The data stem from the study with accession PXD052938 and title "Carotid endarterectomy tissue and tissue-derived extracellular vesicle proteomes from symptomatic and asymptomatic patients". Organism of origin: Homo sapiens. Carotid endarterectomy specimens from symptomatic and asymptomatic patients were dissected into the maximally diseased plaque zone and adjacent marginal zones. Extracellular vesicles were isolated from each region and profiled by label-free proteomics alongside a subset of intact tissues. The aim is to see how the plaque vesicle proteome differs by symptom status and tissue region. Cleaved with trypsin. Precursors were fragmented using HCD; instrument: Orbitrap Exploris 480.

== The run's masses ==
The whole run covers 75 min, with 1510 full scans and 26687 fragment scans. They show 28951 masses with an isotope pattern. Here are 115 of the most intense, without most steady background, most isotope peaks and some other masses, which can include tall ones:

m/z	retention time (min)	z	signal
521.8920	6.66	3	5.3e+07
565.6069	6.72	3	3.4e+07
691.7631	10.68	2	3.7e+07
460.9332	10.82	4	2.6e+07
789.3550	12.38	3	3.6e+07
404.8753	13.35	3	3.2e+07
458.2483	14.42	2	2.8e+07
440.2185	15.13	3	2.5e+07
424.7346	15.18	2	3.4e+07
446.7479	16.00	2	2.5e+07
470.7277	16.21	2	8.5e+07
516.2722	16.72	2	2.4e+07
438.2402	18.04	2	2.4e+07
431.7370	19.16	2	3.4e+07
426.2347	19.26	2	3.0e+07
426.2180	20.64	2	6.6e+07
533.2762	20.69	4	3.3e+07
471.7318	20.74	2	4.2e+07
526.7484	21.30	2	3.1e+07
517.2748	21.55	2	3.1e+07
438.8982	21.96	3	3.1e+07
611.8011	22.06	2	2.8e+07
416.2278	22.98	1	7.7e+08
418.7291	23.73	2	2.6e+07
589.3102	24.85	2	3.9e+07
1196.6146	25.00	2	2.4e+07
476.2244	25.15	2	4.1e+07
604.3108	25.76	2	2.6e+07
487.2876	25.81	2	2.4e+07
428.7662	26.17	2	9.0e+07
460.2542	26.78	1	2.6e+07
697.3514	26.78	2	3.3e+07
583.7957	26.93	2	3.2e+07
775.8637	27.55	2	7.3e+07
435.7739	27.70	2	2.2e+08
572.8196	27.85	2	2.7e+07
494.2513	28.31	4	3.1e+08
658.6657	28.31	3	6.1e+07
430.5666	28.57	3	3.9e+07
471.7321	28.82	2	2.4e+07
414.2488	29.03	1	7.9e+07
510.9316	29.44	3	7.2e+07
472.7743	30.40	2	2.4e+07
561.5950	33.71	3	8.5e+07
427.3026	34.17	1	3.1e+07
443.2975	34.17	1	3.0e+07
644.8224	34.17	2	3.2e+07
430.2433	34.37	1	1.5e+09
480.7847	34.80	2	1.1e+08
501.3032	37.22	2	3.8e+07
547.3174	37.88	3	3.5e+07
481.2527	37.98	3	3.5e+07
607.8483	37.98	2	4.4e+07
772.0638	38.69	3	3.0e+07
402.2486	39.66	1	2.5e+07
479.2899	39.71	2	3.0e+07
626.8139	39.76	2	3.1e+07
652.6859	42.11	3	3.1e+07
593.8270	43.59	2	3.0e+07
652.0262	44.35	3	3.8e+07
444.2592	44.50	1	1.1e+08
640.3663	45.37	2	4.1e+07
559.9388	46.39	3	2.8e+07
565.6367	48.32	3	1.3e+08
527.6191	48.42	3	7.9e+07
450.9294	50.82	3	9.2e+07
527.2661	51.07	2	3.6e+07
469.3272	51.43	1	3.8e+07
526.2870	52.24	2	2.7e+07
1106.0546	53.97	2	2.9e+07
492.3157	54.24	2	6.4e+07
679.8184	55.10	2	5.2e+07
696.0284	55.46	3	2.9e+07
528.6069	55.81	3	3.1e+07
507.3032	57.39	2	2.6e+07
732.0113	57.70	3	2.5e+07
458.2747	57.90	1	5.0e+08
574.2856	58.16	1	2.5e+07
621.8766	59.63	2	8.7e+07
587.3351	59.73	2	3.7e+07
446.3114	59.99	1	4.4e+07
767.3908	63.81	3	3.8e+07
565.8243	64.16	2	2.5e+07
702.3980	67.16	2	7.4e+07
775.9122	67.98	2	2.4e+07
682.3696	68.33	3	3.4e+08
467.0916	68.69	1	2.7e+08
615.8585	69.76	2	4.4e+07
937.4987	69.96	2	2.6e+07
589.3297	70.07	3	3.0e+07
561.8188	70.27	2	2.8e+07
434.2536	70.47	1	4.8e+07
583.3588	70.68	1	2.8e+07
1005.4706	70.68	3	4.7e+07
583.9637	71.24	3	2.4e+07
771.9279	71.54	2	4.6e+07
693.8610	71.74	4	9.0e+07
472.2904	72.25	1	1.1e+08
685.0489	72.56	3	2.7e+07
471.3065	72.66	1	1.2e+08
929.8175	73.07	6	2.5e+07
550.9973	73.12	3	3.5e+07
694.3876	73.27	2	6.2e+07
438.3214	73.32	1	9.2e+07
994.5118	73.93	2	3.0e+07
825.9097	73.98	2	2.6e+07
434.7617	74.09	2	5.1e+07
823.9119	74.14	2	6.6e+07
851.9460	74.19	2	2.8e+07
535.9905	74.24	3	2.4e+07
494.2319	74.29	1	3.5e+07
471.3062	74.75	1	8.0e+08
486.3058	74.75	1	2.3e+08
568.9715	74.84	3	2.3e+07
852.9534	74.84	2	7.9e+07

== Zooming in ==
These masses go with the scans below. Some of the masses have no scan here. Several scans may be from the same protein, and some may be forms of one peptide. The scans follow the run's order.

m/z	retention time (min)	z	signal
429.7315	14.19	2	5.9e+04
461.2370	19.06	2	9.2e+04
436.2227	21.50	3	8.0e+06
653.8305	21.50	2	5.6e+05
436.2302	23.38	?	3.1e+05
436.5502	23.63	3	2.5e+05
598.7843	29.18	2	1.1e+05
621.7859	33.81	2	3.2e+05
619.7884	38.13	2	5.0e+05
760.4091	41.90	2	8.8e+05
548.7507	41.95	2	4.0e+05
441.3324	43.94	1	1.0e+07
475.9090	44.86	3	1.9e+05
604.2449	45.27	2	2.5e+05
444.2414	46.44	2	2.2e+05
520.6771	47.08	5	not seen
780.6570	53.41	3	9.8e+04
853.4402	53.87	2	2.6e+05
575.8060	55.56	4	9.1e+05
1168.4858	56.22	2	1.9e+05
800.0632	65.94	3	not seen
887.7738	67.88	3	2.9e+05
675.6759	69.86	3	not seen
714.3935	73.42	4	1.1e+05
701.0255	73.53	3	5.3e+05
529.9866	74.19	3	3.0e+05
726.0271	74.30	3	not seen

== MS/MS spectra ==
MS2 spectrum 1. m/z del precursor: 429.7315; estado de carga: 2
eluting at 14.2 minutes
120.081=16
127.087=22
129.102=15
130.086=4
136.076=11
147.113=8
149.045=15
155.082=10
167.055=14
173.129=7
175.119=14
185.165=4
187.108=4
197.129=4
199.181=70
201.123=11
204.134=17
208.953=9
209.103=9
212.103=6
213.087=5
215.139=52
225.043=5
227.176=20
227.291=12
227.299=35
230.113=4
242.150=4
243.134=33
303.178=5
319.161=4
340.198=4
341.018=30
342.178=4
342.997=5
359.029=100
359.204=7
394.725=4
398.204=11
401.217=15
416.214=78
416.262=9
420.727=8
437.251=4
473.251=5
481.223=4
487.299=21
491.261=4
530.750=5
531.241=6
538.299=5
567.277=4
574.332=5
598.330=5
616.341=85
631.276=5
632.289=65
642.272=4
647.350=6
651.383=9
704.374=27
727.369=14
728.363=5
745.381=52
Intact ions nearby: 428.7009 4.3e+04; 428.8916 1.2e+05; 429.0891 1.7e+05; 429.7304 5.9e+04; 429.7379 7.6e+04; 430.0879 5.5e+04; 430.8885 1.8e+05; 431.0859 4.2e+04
Best match: ILTDPDGK
Match confidence: 0.99
Ions assigned: 129.102: y1-H2O, 130.086: y1-NH3, 147.113: y1, 187.108: y2-NH3, 199.181: a2, 204.134: y2, 227.176: b2, 319.161: y3, 398.204: y4-H2O, 416.214: y4, 420.727: prec-H2O++, 531.241: y5, 632.289: y6, 727.369: y7-H2O

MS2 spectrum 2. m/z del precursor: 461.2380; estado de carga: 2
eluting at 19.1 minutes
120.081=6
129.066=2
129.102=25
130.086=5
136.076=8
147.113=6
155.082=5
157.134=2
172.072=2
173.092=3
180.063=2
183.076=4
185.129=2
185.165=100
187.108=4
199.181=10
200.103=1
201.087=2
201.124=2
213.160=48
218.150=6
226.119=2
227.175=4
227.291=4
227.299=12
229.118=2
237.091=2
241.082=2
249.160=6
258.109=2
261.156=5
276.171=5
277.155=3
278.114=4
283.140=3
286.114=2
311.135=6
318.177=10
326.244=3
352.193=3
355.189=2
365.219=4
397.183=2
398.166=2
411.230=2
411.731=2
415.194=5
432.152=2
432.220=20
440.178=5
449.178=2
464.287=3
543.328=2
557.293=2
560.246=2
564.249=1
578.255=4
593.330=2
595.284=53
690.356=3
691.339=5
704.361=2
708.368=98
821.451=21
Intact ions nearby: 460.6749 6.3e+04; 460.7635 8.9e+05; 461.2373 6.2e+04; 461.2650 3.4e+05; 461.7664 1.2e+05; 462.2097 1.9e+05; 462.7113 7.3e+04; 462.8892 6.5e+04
Best match: EAQEVFKA
Match confidence: 0.90
Ions assigned: 120.081: Imm-F, 173.092: a2, 183.076: b2-H2O, 201.087: b2, 201.124: y2-NH3, 218.150: y2, 311.135: b3-H2O, 352.193: y6-H2O++, 365.219: y3, 440.178: b4-H2O, 464.287: y4, 593.330: y5, 704.361: y6-NH3

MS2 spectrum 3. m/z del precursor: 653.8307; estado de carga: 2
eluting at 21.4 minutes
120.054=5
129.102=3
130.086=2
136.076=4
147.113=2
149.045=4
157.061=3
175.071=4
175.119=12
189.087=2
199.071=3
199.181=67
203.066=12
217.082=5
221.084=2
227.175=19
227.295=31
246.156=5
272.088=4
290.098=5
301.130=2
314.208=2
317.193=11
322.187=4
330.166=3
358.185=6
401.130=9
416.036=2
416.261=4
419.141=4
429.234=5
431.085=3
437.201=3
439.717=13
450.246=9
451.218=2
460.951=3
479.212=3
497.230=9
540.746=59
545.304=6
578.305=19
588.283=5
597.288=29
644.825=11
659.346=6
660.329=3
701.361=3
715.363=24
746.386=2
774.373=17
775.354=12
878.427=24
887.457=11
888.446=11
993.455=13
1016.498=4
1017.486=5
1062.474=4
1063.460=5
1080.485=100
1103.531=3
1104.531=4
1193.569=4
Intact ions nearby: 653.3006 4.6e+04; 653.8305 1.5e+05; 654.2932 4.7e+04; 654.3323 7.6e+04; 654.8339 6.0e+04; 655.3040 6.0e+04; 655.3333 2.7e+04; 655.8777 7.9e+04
Best match: IISDYHQQFR
Match confidence: 0.99
Ions assigned: 136.076: Imm-Y, 175.071: int SD-CO, 175.119: y1, 199.181: a2, 203.066: int SD, 227.175: b2, 301.130: int YH, 314.208: b3, 322.187: y2, 358.185: y5++, 429.234: b4, 439.717: y6++, 450.246: y3, 479.212: int ISDY, 497.230: y7++, 540.746: y8++, 578.305: y4, 588.283: y9-H2O++, 597.288: y9++, 644.825: prec-H2O++, 715.363: y5, 878.427: y6, 993.455: y7, 1062.474: y8-H2O, 1063.460: y8-NH3, 1080.485: y8, 1193.569: y9

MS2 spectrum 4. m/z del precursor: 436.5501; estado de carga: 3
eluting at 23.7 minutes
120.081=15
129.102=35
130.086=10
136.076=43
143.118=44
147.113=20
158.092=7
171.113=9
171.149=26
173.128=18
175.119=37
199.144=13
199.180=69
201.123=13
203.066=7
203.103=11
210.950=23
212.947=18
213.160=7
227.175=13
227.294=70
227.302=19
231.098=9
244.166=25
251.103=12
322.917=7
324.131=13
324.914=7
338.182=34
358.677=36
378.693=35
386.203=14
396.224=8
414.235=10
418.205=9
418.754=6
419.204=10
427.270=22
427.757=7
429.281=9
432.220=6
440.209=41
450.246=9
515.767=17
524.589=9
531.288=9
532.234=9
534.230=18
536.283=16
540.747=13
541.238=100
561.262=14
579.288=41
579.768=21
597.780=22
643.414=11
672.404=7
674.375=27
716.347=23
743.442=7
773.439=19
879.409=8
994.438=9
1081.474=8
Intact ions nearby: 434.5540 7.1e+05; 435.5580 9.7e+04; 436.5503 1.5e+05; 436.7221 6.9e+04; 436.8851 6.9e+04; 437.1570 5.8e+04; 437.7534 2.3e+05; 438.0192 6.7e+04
Compared with scan 3, this peptide measures about 0.98 Da heavier. Shared peaks include scan 3's b2, y1 and y3. Shifted by that mass, divided by the ion's charge: that scan's y4 to 579.288, y5 to 716.347, y5++ to 358.677, y6 to 879.409, y6++ to 440.209.
Best match: IISDYHQ(deam)QFR
Match confidence: 0.95
Ions assigned: 120.081: Imm-F, 136.076: Imm-Y, 158.092: y1-NH3, 175.119: y1, 199.180: a2, 227.175: b2, 358.677: y5++, 440.209: y6++, 450.246: y3, 532.234: y8-H2O++, 541.238: y8++, 579.288: y4, 597.780: y9++, 716.347: y5, 879.409: y6, 994.438: y7, 1081.474: y8

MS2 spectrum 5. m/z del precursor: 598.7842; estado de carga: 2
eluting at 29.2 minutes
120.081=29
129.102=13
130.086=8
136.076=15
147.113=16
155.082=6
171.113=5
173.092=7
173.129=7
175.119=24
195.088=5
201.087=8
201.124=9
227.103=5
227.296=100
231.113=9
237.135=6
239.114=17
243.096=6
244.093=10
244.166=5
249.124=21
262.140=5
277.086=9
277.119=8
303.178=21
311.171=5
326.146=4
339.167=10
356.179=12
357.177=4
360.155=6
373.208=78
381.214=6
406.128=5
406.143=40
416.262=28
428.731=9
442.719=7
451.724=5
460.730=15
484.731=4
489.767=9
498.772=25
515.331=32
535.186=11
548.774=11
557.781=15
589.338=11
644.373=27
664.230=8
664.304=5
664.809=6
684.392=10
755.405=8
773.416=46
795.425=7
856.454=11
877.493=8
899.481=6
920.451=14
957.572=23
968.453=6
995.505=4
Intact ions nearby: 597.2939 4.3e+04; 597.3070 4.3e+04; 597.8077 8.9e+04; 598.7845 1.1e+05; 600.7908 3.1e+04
Best match: EFM(ox)EEVIQR
Match confidence: 0.99
Ions assigned: 120.081: Imm-F, 175.119: y1, 249.124: a2, 277.119: b2, 303.178: y2, 360.155: b3-CH4SO, 406.128: int M(ox)EE, 406.143: b3-H2O, 416.262: y3, 428.731: y7-CH4SO++, 451.724: y7-H2O++, 460.730: y7++, 515.331: y4, 535.186: b4-H2O, 644.373: y5, 664.230: b5-H2O, 755.405: y6-H2O, 773.416: y6, 856.454: y7-CH4SO, 920.451: y7

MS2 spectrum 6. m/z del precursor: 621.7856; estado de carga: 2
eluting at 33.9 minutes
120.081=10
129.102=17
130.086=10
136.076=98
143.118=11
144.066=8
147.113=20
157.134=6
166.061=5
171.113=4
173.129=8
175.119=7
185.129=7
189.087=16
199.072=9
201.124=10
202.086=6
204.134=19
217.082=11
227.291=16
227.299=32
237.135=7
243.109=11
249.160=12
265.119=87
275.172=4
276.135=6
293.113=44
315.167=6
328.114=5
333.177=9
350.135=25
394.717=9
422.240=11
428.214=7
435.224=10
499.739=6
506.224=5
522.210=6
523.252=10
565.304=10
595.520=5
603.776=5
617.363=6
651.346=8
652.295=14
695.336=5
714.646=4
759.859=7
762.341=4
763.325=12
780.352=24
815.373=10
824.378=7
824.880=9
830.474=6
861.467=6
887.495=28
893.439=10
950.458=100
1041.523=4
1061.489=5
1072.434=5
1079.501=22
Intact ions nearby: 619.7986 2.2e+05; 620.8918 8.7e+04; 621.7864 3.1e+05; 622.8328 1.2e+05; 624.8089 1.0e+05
Best match: YEGLQEW(kyn)EGK
Match confidence: 0.90
Ions assigned: 129.102: y1-H2O, 130.086: y1-NH3, 136.076: Imm-Y, 143.118: int GL-CO, 147.113: y1, 171.113: int GL, 204.134: y2, 265.119: a2, 293.113: b2, 315.167: y3-H2O, 333.177: y3, 350.135: b3, 428.214: int EGLQ, 506.224: y4-NH3, 523.252: y4, 652.295: y5, 762.341: y6-H2O, 763.325: y6-NH3, 780.352: y6, 893.439: y7, 950.458: y8, 1061.489: y9-H2O, 1079.501: y9

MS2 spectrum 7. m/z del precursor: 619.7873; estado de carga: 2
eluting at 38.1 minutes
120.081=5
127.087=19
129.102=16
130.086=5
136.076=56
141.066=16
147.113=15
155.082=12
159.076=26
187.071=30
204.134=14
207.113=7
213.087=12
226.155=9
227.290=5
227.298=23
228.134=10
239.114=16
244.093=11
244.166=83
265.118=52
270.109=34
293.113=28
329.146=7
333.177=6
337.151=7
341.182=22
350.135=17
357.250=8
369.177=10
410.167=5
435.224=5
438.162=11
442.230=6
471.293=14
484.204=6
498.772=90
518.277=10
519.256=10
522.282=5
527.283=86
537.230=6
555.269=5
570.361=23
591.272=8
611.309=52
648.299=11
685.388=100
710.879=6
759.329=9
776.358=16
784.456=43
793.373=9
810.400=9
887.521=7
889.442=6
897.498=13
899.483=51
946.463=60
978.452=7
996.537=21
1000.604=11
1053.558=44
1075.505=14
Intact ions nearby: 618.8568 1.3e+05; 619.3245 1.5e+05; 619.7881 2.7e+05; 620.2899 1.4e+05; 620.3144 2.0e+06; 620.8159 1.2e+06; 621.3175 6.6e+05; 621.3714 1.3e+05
Relative to scan 6, this peptide measures about 4.00 Da lighter. Shared peaks include that scan's b2, b3, y1, y2 and y3. Moved by the same mass: that scan's y4 to 519.256, y5 to 648.299, y6 to 776.358, y7 to 889.442, y8 to 946.463.
Best match: YEGLQEWEGK
Match confidence: 0.99
Ions assigned: 129.102: y1-H2O, 130.086: y1-NH3, 136.076: Imm-Y, 147.113: y1, 204.134: y2, 265.118: a2, 293.113: b2, 333.177: y3, 350.135: b3, 519.256: y4, 591.272: b5, 648.299: y5, 759.329: y6-NH3, 776.358: y6, 889.442: y7, 946.463: y8, 1075.505: y9
Apparently also in the isolation window: GEGPDVDVNLPK [z=2] - 187.071: b2, 244.093: b3, 244.166: y2, 357.250: y3, 471.293: y4, 570.361: y5, 685.388: y6, 784.456: y7, 899.483: y8, 996.537: y9, 1053.558: y10

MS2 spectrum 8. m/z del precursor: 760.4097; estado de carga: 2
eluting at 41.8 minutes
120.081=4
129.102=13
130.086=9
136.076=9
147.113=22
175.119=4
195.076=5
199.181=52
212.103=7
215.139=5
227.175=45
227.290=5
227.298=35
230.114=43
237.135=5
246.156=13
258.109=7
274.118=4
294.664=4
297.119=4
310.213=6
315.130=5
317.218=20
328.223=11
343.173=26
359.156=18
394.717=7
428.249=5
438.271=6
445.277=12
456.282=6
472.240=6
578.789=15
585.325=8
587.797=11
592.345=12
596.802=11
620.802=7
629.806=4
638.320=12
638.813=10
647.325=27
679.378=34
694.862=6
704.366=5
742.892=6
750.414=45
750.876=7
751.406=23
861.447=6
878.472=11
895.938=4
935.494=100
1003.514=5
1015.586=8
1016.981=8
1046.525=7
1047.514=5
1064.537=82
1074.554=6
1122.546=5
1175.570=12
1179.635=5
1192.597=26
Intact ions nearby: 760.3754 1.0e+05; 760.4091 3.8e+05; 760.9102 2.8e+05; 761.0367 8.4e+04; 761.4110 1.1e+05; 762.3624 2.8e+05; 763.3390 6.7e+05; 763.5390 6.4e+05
Best match: LLTQEGQASFQGLK
Match confidence: 0.99
Ions assigned: 120.081: Imm-F, 129.102: y1-H2O, 130.086: y1-NH3, 147.113: y1, 199.181: a2, 212.103: int TQ-H2O, 215.139: int LT, 227.175: b2, 230.114: int TQ, 258.109: int QE, 297.119: int QEG-H2O, 310.213: b3-H2O, 315.130: int QEG, 317.218: y3, 328.223: b3, 359.156: int TQE, 428.249: y4-NH3, 438.271: b4-H2O, 445.277: y4, 456.282: b4, 472.240: int LTQE, 585.325: b5, 587.797: y11-H2O++, 592.345: y5, 596.802: y11++, 638.320: y12-H2O++, 638.813: y12-NH3++, 647.325: y12++, 679.378: y6, 694.862: y13-H2O++, 750.414: y7, 751.406: prec-H2O++, 861.447: y8-NH3, 878.472: y8, 935.494: y9, 1046.525: y10-H2O, 1047.514: y10-NH3, 1064.537: y10, 1175.570: y11-NH3, 1192.597: y11

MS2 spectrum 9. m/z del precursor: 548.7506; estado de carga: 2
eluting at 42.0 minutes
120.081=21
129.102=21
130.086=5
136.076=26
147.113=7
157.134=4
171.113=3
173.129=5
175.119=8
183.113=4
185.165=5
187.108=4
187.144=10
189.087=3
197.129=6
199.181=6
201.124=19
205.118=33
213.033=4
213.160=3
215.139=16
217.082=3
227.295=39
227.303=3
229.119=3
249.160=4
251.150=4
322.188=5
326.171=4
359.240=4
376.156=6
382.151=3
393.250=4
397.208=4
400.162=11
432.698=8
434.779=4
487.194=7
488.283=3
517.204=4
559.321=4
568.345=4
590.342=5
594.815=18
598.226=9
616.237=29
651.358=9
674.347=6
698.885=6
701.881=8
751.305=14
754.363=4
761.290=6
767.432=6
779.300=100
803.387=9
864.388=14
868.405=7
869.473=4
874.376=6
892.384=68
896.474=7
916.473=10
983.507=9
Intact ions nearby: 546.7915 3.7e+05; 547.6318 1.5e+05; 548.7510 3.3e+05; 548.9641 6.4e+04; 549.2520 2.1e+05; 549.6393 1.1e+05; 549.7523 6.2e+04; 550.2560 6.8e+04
Best match: DFHSEYIVS
Match confidence: 0.99
Ions assigned: 120.081: Imm-F, 136.076: Imm-Y, 185.165: int IV-CO, 187.108: y2-H2O, 189.087: int SE-CO, 205.118: y2, 213.160: int IV, 217.082: int SE, 382.151: b3-H2O, 400.162: b3, 487.194: b4, 517.204: int HSEY, 598.226: b5-H2O, 616.237: b5, 751.305: a6, 761.290: b6-H2O, 779.300: b6, 864.388: a7, 874.376: b7-H2O, 892.384: b7

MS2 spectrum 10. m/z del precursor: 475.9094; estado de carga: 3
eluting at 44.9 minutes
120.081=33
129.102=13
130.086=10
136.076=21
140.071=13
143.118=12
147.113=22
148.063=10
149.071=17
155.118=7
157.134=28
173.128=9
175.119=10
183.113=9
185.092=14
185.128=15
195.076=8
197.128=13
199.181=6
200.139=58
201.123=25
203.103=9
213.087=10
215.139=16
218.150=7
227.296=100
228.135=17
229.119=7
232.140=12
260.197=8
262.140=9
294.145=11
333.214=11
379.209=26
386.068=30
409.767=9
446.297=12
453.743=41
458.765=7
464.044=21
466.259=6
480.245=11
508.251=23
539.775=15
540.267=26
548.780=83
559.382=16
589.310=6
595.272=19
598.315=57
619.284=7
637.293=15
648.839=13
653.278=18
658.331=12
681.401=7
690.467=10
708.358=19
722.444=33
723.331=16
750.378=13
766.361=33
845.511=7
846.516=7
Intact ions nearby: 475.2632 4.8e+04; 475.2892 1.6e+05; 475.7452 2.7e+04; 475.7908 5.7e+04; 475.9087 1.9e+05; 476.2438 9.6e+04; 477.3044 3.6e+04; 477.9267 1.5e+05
Best match: ETVW(kyn)RLEEFGR
Match confidence: 0.90
Ions assigned: 120.081: Imm-F, 175.119: y1, 203.103: a2, 213.087: b2-H2O, 232.140: y2, 379.209: y3, 453.743: y7++, 508.251: y4, 539.775: y8-H2O++, 540.267: y8-NH3++, 548.780: y8++, 589.310: y9-H2O++, 598.315: y9++, 619.284: y5-H2O, 637.293: y5, 648.839: y10++, 658.331: b5-H2O, 750.378: y6

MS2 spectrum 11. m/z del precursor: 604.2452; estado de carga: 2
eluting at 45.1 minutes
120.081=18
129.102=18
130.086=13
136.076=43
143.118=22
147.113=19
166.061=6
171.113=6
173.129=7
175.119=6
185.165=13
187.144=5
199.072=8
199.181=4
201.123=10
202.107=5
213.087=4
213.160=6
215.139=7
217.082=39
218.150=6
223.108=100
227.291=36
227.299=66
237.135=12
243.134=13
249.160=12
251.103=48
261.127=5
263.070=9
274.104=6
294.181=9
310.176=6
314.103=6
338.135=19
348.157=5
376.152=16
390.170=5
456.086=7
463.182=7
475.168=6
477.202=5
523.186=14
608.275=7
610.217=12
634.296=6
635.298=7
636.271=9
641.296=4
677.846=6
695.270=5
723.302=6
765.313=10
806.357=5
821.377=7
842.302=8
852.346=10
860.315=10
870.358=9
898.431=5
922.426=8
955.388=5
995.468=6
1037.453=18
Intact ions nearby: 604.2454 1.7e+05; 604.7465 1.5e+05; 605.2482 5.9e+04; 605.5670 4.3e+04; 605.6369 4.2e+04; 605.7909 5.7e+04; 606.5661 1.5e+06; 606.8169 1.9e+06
Best match: SYSPYDM(ox)LES
Match confidence: 0.50
Ions assigned: 136.076: Imm-Y, 217.082: y2-H2O, 223.108: a2, 251.103: b2, 338.135: b3, 348.157: int YSP, 376.152: int PYD, 390.170: int M(ox)LE, 463.182: int SPYD, 477.202: y4-H2O, 523.186: int PYDM(ox), 636.271: int PYDM(ox)L, 695.270: b6-H2O, 765.313: int PYDM(ox)LE, 806.357: y7-CH4SO, 842.302: b7-H2O, 852.346: y7-H2O, 860.315: b7, 870.358: y7, 955.388: b8-H2O

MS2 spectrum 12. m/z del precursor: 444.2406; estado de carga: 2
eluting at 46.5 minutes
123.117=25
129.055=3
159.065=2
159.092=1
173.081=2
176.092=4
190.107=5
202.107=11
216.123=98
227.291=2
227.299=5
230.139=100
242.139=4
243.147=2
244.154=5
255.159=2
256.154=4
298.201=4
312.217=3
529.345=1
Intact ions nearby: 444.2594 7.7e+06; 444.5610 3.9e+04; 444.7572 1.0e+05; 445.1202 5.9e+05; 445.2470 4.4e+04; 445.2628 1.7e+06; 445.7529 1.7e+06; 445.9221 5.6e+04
Best match: GDWLQLR
Match confidence: 0.60
Ions assigned: 159.092: Imm-W, 529.345: y4

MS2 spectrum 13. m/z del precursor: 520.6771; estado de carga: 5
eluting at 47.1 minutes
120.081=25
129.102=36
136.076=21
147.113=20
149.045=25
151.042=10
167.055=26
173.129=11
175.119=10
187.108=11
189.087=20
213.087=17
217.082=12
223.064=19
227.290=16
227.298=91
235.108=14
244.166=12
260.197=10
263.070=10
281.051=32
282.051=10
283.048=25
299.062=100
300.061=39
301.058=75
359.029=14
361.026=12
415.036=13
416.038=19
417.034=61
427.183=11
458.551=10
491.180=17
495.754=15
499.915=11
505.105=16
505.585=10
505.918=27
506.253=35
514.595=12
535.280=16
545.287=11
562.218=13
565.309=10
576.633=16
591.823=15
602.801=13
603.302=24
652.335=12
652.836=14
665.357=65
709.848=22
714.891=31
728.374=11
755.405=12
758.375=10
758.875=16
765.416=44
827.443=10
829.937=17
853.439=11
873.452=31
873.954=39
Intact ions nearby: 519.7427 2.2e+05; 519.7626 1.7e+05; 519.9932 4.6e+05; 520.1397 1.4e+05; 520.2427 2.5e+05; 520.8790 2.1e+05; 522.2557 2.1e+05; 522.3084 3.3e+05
Best match: NGKPVTTGVSETVFLPREDHLFR
Match confidence: 0.90
Ions assigned: 120.081: Imm-F, 175.119: y1, 535.280: y8++, 591.823: y9++, 665.357: y10++, 714.891: y11++, 755.405: b8, 765.416: y12++, 829.937: y13++, 873.452: y14++, 873.954: y14++ M+1

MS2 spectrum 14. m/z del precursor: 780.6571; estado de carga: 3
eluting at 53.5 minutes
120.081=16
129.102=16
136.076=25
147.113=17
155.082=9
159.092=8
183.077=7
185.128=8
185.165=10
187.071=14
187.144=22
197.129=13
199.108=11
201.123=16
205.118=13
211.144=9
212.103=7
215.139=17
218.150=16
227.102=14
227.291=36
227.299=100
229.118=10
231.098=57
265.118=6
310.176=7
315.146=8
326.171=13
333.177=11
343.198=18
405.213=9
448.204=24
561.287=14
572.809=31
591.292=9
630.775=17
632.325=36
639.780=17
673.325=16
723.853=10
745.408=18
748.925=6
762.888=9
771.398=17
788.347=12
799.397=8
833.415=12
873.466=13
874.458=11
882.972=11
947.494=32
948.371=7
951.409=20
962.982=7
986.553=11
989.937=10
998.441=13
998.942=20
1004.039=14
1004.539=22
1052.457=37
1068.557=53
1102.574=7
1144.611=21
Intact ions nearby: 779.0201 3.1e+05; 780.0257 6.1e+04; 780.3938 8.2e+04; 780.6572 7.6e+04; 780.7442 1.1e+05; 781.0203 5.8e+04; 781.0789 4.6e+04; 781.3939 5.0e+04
Best match: EAGENW(kyn)QENPETYEDSFYK
Match confidence: 0.35
Ions assigned: 120.081: Imm-F, 129.102: y1-H2O, 136.076: Imm-Y, 147.113: y1, 159.092: Imm-W, 183.077: b2-H2O, 310.176: y2, 630.775: y10-H2O++, 639.780: y10++, 788.347: y6, 948.371: b8, 951.409: y7, 1052.457: y8

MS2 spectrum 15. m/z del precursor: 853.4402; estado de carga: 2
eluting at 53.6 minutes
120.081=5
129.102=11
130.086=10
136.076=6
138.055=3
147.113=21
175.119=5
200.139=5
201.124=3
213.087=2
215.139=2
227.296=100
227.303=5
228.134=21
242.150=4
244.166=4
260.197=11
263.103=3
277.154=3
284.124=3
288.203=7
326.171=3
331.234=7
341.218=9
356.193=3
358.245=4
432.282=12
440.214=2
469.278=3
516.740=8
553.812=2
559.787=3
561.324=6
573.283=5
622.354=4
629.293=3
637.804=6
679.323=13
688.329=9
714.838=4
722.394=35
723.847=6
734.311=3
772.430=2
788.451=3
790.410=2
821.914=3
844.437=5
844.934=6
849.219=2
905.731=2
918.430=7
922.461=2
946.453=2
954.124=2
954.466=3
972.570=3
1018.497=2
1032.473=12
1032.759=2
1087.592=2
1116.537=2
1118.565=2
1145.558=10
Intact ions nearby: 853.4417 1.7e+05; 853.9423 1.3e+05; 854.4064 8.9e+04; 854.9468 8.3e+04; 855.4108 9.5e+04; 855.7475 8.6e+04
Best match: FDAERDALNIETAIK
Match confidence: 0.99
Ions assigned: 120.081: Imm-F, 129.102: y1-H2O, 130.086: y1-NH3, 147.113: y1, 200.139: int LN-CO, 228.134: int LN, 260.197: y2, 263.103: b2, 331.234: y3, 341.218: int LNI, 432.282: y4, 516.740: b9++, 561.324: y5, 573.283: b10++, 622.354: y11++, 629.293: b11-NH3++, 637.804: b11++, 679.323: b12-H2O++, 688.329: b12++, 714.838: b13-H2O++, 722.394: y13++, 723.847: b13++, 734.311: b6, 788.451: y7, 844.437: prec-H2O++, 844.934: prec-NH3++, 918.430: b8, 972.570: y9, 1032.473: b9, 1087.592: y10, 1145.558: b10

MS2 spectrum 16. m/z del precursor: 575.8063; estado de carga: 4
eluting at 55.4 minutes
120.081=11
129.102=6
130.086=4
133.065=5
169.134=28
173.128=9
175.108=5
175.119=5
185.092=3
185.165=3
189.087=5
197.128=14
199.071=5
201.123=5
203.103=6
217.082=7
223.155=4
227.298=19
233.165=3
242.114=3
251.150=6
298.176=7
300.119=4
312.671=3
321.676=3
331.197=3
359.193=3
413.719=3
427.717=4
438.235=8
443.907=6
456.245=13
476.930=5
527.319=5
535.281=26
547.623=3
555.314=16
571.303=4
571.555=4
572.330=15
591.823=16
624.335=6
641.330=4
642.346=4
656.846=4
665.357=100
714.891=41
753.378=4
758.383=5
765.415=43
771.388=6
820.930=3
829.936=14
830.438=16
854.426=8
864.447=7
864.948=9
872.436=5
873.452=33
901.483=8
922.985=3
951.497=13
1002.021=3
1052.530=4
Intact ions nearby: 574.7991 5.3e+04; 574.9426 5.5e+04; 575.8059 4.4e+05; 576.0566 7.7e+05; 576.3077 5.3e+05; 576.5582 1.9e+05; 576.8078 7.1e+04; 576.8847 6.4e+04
Against scan 13, this peptide measures about 299.15 Da lighter. Recurring here: scan 13's y1, y8++, y9++, y10++, y11++, y12++, y13++ and y14++. Moved by the same mass: that scan's b8 to 456.245 (b5 here).
Best match: PVTTGVSETVFLPREDHLFR
Match confidence: 0.99
Ions assigned: 120.081: Imm-F, 169.134: a2, 173.128: int VT-CO, 175.108: int TT-CO, 175.119: y1, 185.092: int TT-H2O, 189.087: int SE-CO, 197.128: b2, 199.071: int SE-H2O, 201.123: int VT, 203.103: int TT, 217.082: int SE, 223.155: int HL-CO, 251.150: int HL, 298.176: b3, 359.193: int VTTG, 438.235: b5-H2O, 443.907: y10+++, 456.245: b5, 476.930: y11+++, 527.319: a6, 535.281: y8++, 555.314: b6, 571.303: prec-H2O++++, 571.555: prec-NH3++++, 572.330: y4, 591.823: y9++, 624.335: b7-H2O, 642.346: b7, 656.846: y10-NH3++, 665.357: y10++, 714.891: y11++, 753.378: b8-H2O, 765.415: y12++, 771.388: b8, 820.930: y13-H2O++, 829.936: y13++, 830.438: y13++ M+1, 854.426: b9-H2O, 864.447: y14-H2O++, 864.948: b16++, 872.436: b9, 873.452: y14++, 922.985: y15++, 951.497: y16++, 1002.021: y17++

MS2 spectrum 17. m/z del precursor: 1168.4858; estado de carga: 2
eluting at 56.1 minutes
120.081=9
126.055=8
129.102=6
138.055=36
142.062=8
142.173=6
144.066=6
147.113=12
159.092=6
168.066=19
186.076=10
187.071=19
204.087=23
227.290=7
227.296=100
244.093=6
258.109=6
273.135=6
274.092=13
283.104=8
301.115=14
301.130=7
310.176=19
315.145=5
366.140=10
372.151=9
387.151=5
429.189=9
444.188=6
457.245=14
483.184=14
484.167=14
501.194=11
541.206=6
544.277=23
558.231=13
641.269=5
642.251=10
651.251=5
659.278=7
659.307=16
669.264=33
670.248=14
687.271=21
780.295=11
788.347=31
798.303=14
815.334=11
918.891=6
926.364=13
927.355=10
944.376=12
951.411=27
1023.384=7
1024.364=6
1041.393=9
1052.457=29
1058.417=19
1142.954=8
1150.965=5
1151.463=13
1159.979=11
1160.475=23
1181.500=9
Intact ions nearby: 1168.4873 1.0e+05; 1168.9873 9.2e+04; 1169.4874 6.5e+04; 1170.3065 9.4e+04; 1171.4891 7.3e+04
Best match: EAGENWQENPETYEDSFYK
Match confidence: 0.99
Ions assigned: 120.081: Imm-F, 129.102: y1-H2O, 147.113: y1, 159.092: Imm-W, 187.071: int GE, 244.093: int EN, 258.109: b3, 273.135: int NW-CO, 283.104: int GEN-H2O, 301.115: int GEN, 301.130: int NW, 310.176: y2, 315.145: int WQ, 372.151: int QEN, 387.151: b4, 429.189: int NWQ, 444.188: int WQE, 457.245: y3, 483.184: b5-H2O, 484.167: b5-NH3, 501.194: b5, 544.277: y4, 558.231: int ENWQ, 659.278: a6, 659.307: y5, 669.264: b6-H2O, 670.248: b6-NH3, 687.271: b6, 788.347: y6, 798.303: b7-NH3, 815.334: b7, 926.364: b8-H2O, 927.355: b8-NH3, 944.376: b8, 951.411: y7, 1041.393: b9-NH3, 1052.457: y8, 1058.417: b9, 1159.979: prec-NH3++, 1160.475: prec-NH3++ M+1, 1181.500: y9

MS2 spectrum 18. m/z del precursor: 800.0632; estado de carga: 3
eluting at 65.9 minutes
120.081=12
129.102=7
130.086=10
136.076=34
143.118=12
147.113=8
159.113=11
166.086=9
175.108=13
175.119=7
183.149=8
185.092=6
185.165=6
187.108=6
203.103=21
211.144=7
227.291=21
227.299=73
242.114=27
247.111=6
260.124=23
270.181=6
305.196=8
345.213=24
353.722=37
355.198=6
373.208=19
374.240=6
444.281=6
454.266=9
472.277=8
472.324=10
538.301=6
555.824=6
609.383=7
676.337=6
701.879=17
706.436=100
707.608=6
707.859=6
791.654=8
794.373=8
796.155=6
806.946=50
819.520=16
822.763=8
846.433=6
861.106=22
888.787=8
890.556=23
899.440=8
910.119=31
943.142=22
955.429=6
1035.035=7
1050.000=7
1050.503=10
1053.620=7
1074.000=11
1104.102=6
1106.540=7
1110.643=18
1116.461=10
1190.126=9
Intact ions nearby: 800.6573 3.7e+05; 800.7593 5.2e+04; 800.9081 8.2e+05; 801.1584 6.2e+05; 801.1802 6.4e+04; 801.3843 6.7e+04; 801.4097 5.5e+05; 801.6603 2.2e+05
Best match: SVIDYELIDQDARDLYDAGVK
Match confidence: 0.85
Ions assigned: 129.102: y1-H2O, 130.086: y1-NH3, 136.076: Imm-Y, 147.113: y1, 159.113: a2, 187.108: b2, 374.240: y4, 846.433: y15++, 1050.000: y18++, 1050.503: y18++ M+1, 1106.540: y19++

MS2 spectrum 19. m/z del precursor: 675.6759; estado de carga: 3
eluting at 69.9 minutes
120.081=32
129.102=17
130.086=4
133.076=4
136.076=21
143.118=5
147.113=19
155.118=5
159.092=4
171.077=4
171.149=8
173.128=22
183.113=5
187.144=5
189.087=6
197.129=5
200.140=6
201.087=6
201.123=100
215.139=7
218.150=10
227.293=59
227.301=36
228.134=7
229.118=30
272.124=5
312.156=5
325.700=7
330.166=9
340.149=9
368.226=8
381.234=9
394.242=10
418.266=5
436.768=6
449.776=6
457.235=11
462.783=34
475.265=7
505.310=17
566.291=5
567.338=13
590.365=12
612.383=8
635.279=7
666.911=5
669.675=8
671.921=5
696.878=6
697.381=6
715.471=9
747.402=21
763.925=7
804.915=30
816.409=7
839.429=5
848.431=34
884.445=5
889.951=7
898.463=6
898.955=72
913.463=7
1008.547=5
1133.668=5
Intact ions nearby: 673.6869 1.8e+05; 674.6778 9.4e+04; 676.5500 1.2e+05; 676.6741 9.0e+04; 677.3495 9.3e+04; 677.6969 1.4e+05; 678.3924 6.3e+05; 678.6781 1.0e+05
Best match: DITSDTSGDFRN(deam)ALLSLAK
Match confidence: 0.98
Ions assigned: 120.081: Imm-F, 129.102: y1-H2O, 130.086: y1-NH3, 147.113: y1, 171.077: int TS-H2O, 187.144: int IT-CO, 189.087: int TS, 197.129: int IT-H2O, 200.140: y2-H2O, 201.123: a2, 215.139: int IT, 218.150: y2, 229.118: b2, 312.156: b3-H2O, 330.166: b3, 418.266: y4, 567.338: y10++, 669.675: prec-H2O+++, 696.878: y13++, 697.381: y13++ M+1, 715.471: y7, 747.402: y14++, 804.915: y15++, 839.429: y16-H2O++, 848.431: y16++, 889.951: y17-H2O++, 898.955: y17++, 1133.668: y10

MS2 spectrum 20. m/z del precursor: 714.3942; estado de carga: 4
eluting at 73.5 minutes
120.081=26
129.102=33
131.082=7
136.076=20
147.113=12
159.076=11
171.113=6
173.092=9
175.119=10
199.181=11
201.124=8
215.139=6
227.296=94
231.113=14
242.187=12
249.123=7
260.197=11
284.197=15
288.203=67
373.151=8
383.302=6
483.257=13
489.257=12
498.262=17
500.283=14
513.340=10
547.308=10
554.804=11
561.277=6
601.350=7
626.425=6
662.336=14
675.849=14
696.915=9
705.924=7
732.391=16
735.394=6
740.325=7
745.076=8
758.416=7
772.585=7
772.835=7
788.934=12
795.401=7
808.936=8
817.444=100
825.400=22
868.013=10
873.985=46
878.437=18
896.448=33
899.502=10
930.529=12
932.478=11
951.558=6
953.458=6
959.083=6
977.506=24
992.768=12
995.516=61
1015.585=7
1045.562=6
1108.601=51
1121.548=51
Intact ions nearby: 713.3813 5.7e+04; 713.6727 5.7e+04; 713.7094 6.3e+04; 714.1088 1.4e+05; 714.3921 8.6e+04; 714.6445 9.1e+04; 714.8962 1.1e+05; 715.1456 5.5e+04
Best match: SALSGHLETVILGLLKTPAQYDASELK
Match confidence: 0.99
Ions assigned: 129.102: y1-H2O, 131.082: a2, 136.076: Imm-Y, 147.113: y1, 159.076: b2, 171.113: int LG, 201.124: int LS, 242.187: y2-H2O, 260.197: y2, 284.197: int ILG, 489.257: b10-H2O++, 498.262: b10++, 547.308: y5, 554.804: b11++, 561.277: y10++, 662.336: y6, 675.849: y12++, 732.391: y13++, 788.934: y14++, 795.401: b8, 808.936: y15-NH3++, 817.444: y15++, 825.400: y7, 873.985: y16++, 878.437: b9-H2O, 896.448: b9, 899.502: y25+++, 930.529: y17++, 951.558: b19++, 953.458: y8, 977.506: b10-H2O, 995.516: b10, 1015.585: b20++, 1108.601: b11, 1121.548: y10

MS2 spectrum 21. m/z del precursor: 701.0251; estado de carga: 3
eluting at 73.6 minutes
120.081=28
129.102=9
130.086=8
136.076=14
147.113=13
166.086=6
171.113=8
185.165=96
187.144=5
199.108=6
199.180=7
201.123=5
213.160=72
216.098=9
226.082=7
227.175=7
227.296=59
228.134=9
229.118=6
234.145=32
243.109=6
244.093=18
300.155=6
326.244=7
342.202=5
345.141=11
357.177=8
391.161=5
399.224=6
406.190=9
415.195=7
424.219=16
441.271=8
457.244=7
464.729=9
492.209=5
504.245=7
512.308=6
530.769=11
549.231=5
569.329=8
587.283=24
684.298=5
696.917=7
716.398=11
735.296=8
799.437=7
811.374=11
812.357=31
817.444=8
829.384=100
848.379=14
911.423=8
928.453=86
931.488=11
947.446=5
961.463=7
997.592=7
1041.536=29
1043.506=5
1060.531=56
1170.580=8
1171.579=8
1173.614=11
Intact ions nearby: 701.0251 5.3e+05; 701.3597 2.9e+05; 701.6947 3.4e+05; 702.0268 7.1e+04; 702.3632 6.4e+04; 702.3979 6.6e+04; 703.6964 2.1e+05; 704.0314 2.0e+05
Best match: VLLDAGFTNELVQNYW(kyn)SK
Match confidence: 0.90
Ions assigned: 120.081: Imm-F, 129.102: y1-H2O, 130.086: y1-NH3, 136.076: Imm-Y, 147.113: y1, 185.165: a2, 199.180: int LL-CO, 201.123: int LD-CO, 213.160: b2, 216.098: int TN, 226.082: int NE-H2O, 227.175: int LL, 228.134: int VQ, 229.118: int LD, 234.145: y2, 243.109: int QN, 244.093: int NE, 300.155: int LDA, 326.244: b3, 342.202: int LLD, 345.141: int TNE, 357.177: int NEL, 391.161: int DAGF, 406.190: y6-H2O++, 415.195: y6++, 424.219: y3, 441.271: b4, 464.729: y7++, 492.209: int FTNE, 512.308: b5, 569.329: b6, 587.283: y4, 684.298: y5-NH3, 716.398: b7, 799.437: b8-H2O, 811.374: y6-H2O, 812.357: y6-NH3, 817.444: b8, 829.384: y6, 911.423: y7-NH3, 928.453: y7, 931.488: b9, 1041.536: y8, 1043.506: b10-NH3, 1060.531: b10, 1170.580: y9, 1171.579: y9 M+1, 1173.614: b11

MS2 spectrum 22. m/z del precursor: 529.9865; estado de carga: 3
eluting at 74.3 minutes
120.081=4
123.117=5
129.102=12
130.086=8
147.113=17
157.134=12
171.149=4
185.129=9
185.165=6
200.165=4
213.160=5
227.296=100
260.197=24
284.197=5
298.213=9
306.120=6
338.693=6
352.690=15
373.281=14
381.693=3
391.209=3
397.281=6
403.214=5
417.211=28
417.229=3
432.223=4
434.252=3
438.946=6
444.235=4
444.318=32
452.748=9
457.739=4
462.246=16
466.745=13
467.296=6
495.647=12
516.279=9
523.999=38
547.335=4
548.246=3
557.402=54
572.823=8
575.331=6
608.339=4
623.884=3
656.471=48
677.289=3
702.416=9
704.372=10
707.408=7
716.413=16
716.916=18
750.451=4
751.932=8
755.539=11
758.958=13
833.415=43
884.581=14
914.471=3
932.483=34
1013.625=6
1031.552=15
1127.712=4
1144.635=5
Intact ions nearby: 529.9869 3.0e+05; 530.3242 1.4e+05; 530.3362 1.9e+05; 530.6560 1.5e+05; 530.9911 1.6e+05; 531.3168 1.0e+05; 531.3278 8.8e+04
Best match: ALT(-h2o)GHLEEVVLALLK
Match confidence: 0.85
Ions assigned: 129.102: y1-H2O, 130.086: y1-NH3, 147.113: y1, 157.134: a2, 185.129: b2, 185.165: int VL-CO, 213.160: int VL, 260.197: y2, 284.197: int VLA, 298.213: int LAL, 352.690: b7++, 373.281: y3, 391.209: int LT(-h2o)GH, 397.281: int VLAL, 417.211: b8++, 434.252: a5, 444.235: b5-H2O, 444.318: y4, 457.739: b9-H2O++, 462.246: b5, 466.745: b9++, 516.279: b10++, 547.335: a6, 557.402: y5, 572.823: b11++, 575.331: b6, 608.339: b12++, 656.471: y6, 702.416: y13++, 704.372: b7, 750.451: y14-NH3++, 755.539: y7, 758.958: y14++, 833.415: b8, 884.581: y8, 914.471: b9-H2O, 932.483: b9, 1013.625: y9, 1031.552: b10, 1144.635: b11

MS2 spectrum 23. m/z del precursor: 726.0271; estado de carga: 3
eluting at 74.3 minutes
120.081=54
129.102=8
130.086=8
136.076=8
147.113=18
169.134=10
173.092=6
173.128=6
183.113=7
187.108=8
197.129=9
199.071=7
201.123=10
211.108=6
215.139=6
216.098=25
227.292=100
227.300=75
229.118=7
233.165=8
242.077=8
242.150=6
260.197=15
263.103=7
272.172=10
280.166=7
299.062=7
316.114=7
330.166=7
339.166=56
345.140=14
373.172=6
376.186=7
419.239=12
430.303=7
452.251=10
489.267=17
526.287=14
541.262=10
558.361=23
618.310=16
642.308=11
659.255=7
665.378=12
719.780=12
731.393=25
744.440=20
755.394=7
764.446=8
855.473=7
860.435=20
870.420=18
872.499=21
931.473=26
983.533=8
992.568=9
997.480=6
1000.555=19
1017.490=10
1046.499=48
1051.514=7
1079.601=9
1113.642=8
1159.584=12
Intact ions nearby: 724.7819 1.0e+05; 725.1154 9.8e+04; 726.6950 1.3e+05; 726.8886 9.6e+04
Best match: SQEPVTLDFLDAELENDIK
Match confidence: 0.99
Ions assigned: 120.081: Imm-F, 129.102: y1-H2O, 130.086: y1-NH3, 147.113: y1, 199.071: b2-NH3, 216.098: b2, 260.197: y2, 316.114: int DAE, 330.166: int TLD, 345.140: b3, 376.186: int LDF, 489.267: y4, 526.287: int PVTLD, 541.262: b5, 618.310: y5, 642.308: b6, 731.393: y6, 755.394: b7, 860.435: y7, 870.420: b8, 931.473: y8, 1017.490: b9, 1046.499: y9, 1159.584: y10

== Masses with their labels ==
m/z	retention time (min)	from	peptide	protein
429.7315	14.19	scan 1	ILTDPDGK	APOB
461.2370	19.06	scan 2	EAQEVFKA	APOB
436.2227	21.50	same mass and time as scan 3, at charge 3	IISDYHQQFR	APOB
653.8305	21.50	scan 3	IISDYHQQFR	APOB
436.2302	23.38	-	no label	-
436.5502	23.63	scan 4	IISDYHQ(deam)QFR	APOB
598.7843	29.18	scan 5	EFM(ox)EEVIQR	VWF
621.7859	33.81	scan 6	YEGLQEW(kyn)EGK	APOB
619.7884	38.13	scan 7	YEGLQEWEGK	APOB
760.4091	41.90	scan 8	LLTQEGQASFQGLK	APOB
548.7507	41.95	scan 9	DFHSEYIVS	APOB
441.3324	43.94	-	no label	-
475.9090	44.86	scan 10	ETVW(kyn)RLEEFGR	HLA-DRA
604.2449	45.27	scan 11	SYSPYDM(ox)LES (only a guess)	ANXA2 (or a close relative), if the peptide is right
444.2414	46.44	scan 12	GDWLQLR (uncertain)	ART4, if the peptide is right
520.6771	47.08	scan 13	NGKPVTTGVSETVFLPREDHLFR	HLA-DRA
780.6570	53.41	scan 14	EAGENW(kyn)QENPETYEDSFYK (only a guess)	CACNA2D1, if the peptide is right
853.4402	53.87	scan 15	FDAERDALNIETAIK	ANXA2 (or a close relative)
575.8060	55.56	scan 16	PVTTGVSETVFLPREDHLFR	HLA-DRA
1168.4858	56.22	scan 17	EAGENWQENPETYEDSFYK	CACNA2D1
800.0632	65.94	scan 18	SVIDYELIDQDARDLYDAGVK	ANXA2
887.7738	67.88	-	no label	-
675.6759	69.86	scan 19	DITSDTSGDFRN(deam)ALLSLAK	ANXA1
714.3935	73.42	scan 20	SALSGHLETVILGLLKTPAQYDASELK	ANXA2 (or a close relative)
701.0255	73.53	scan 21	VLLDAGFTNELVQNYW(kyn)SK	CACNA2D1
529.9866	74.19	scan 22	ALT(-h2o)GHLEEVVLALLK	ANXA1
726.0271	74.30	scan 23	SQEPVTLDFLDAELENDIK	CACNA2D1

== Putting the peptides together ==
- Scans 1, 2, 3, 4, 6, 7, 8 and 9: 6 peptides of Apolipoprotein B-100 (APOB, P04114). These scans cover residues 3964-3973, 4155-4168, 4279-4286, 4420-4428, 4454-4461 and 4487-4496 of its 4563 residues.
- Scans 10, 13 and 16: 3 peptides of HLA class II histocompatibility antigen, DR alpha chain (HLA-DRA, P01903). These scans cover residues 65-75 and 149-171 of its 254 residues.
- Scans 15, 18 and 20: 3 peptides of Annexin A2 (ANXA2, P07355). These scans cover residues 33-47, 89-115 and 184-204 of its 339 residues. 2 of the peptides could also come from a close relative. Scan 11 may belong here too.
- Scans 17, 21 and 23: 3 peptides of Voltage-dependent calcium channel subunit alpha-2/delta-1 (CACNA2D1, P54289). These scans cover residues 553-571, 705-722 and 747-765 of its 1103 residues. Scan 14 may belong here too.
- Scans 19 and 22: 2 peptides of Annexin A1 (ANXA1, P04083). These scans cover residues 99-113 and 167-185 of its 346 residues.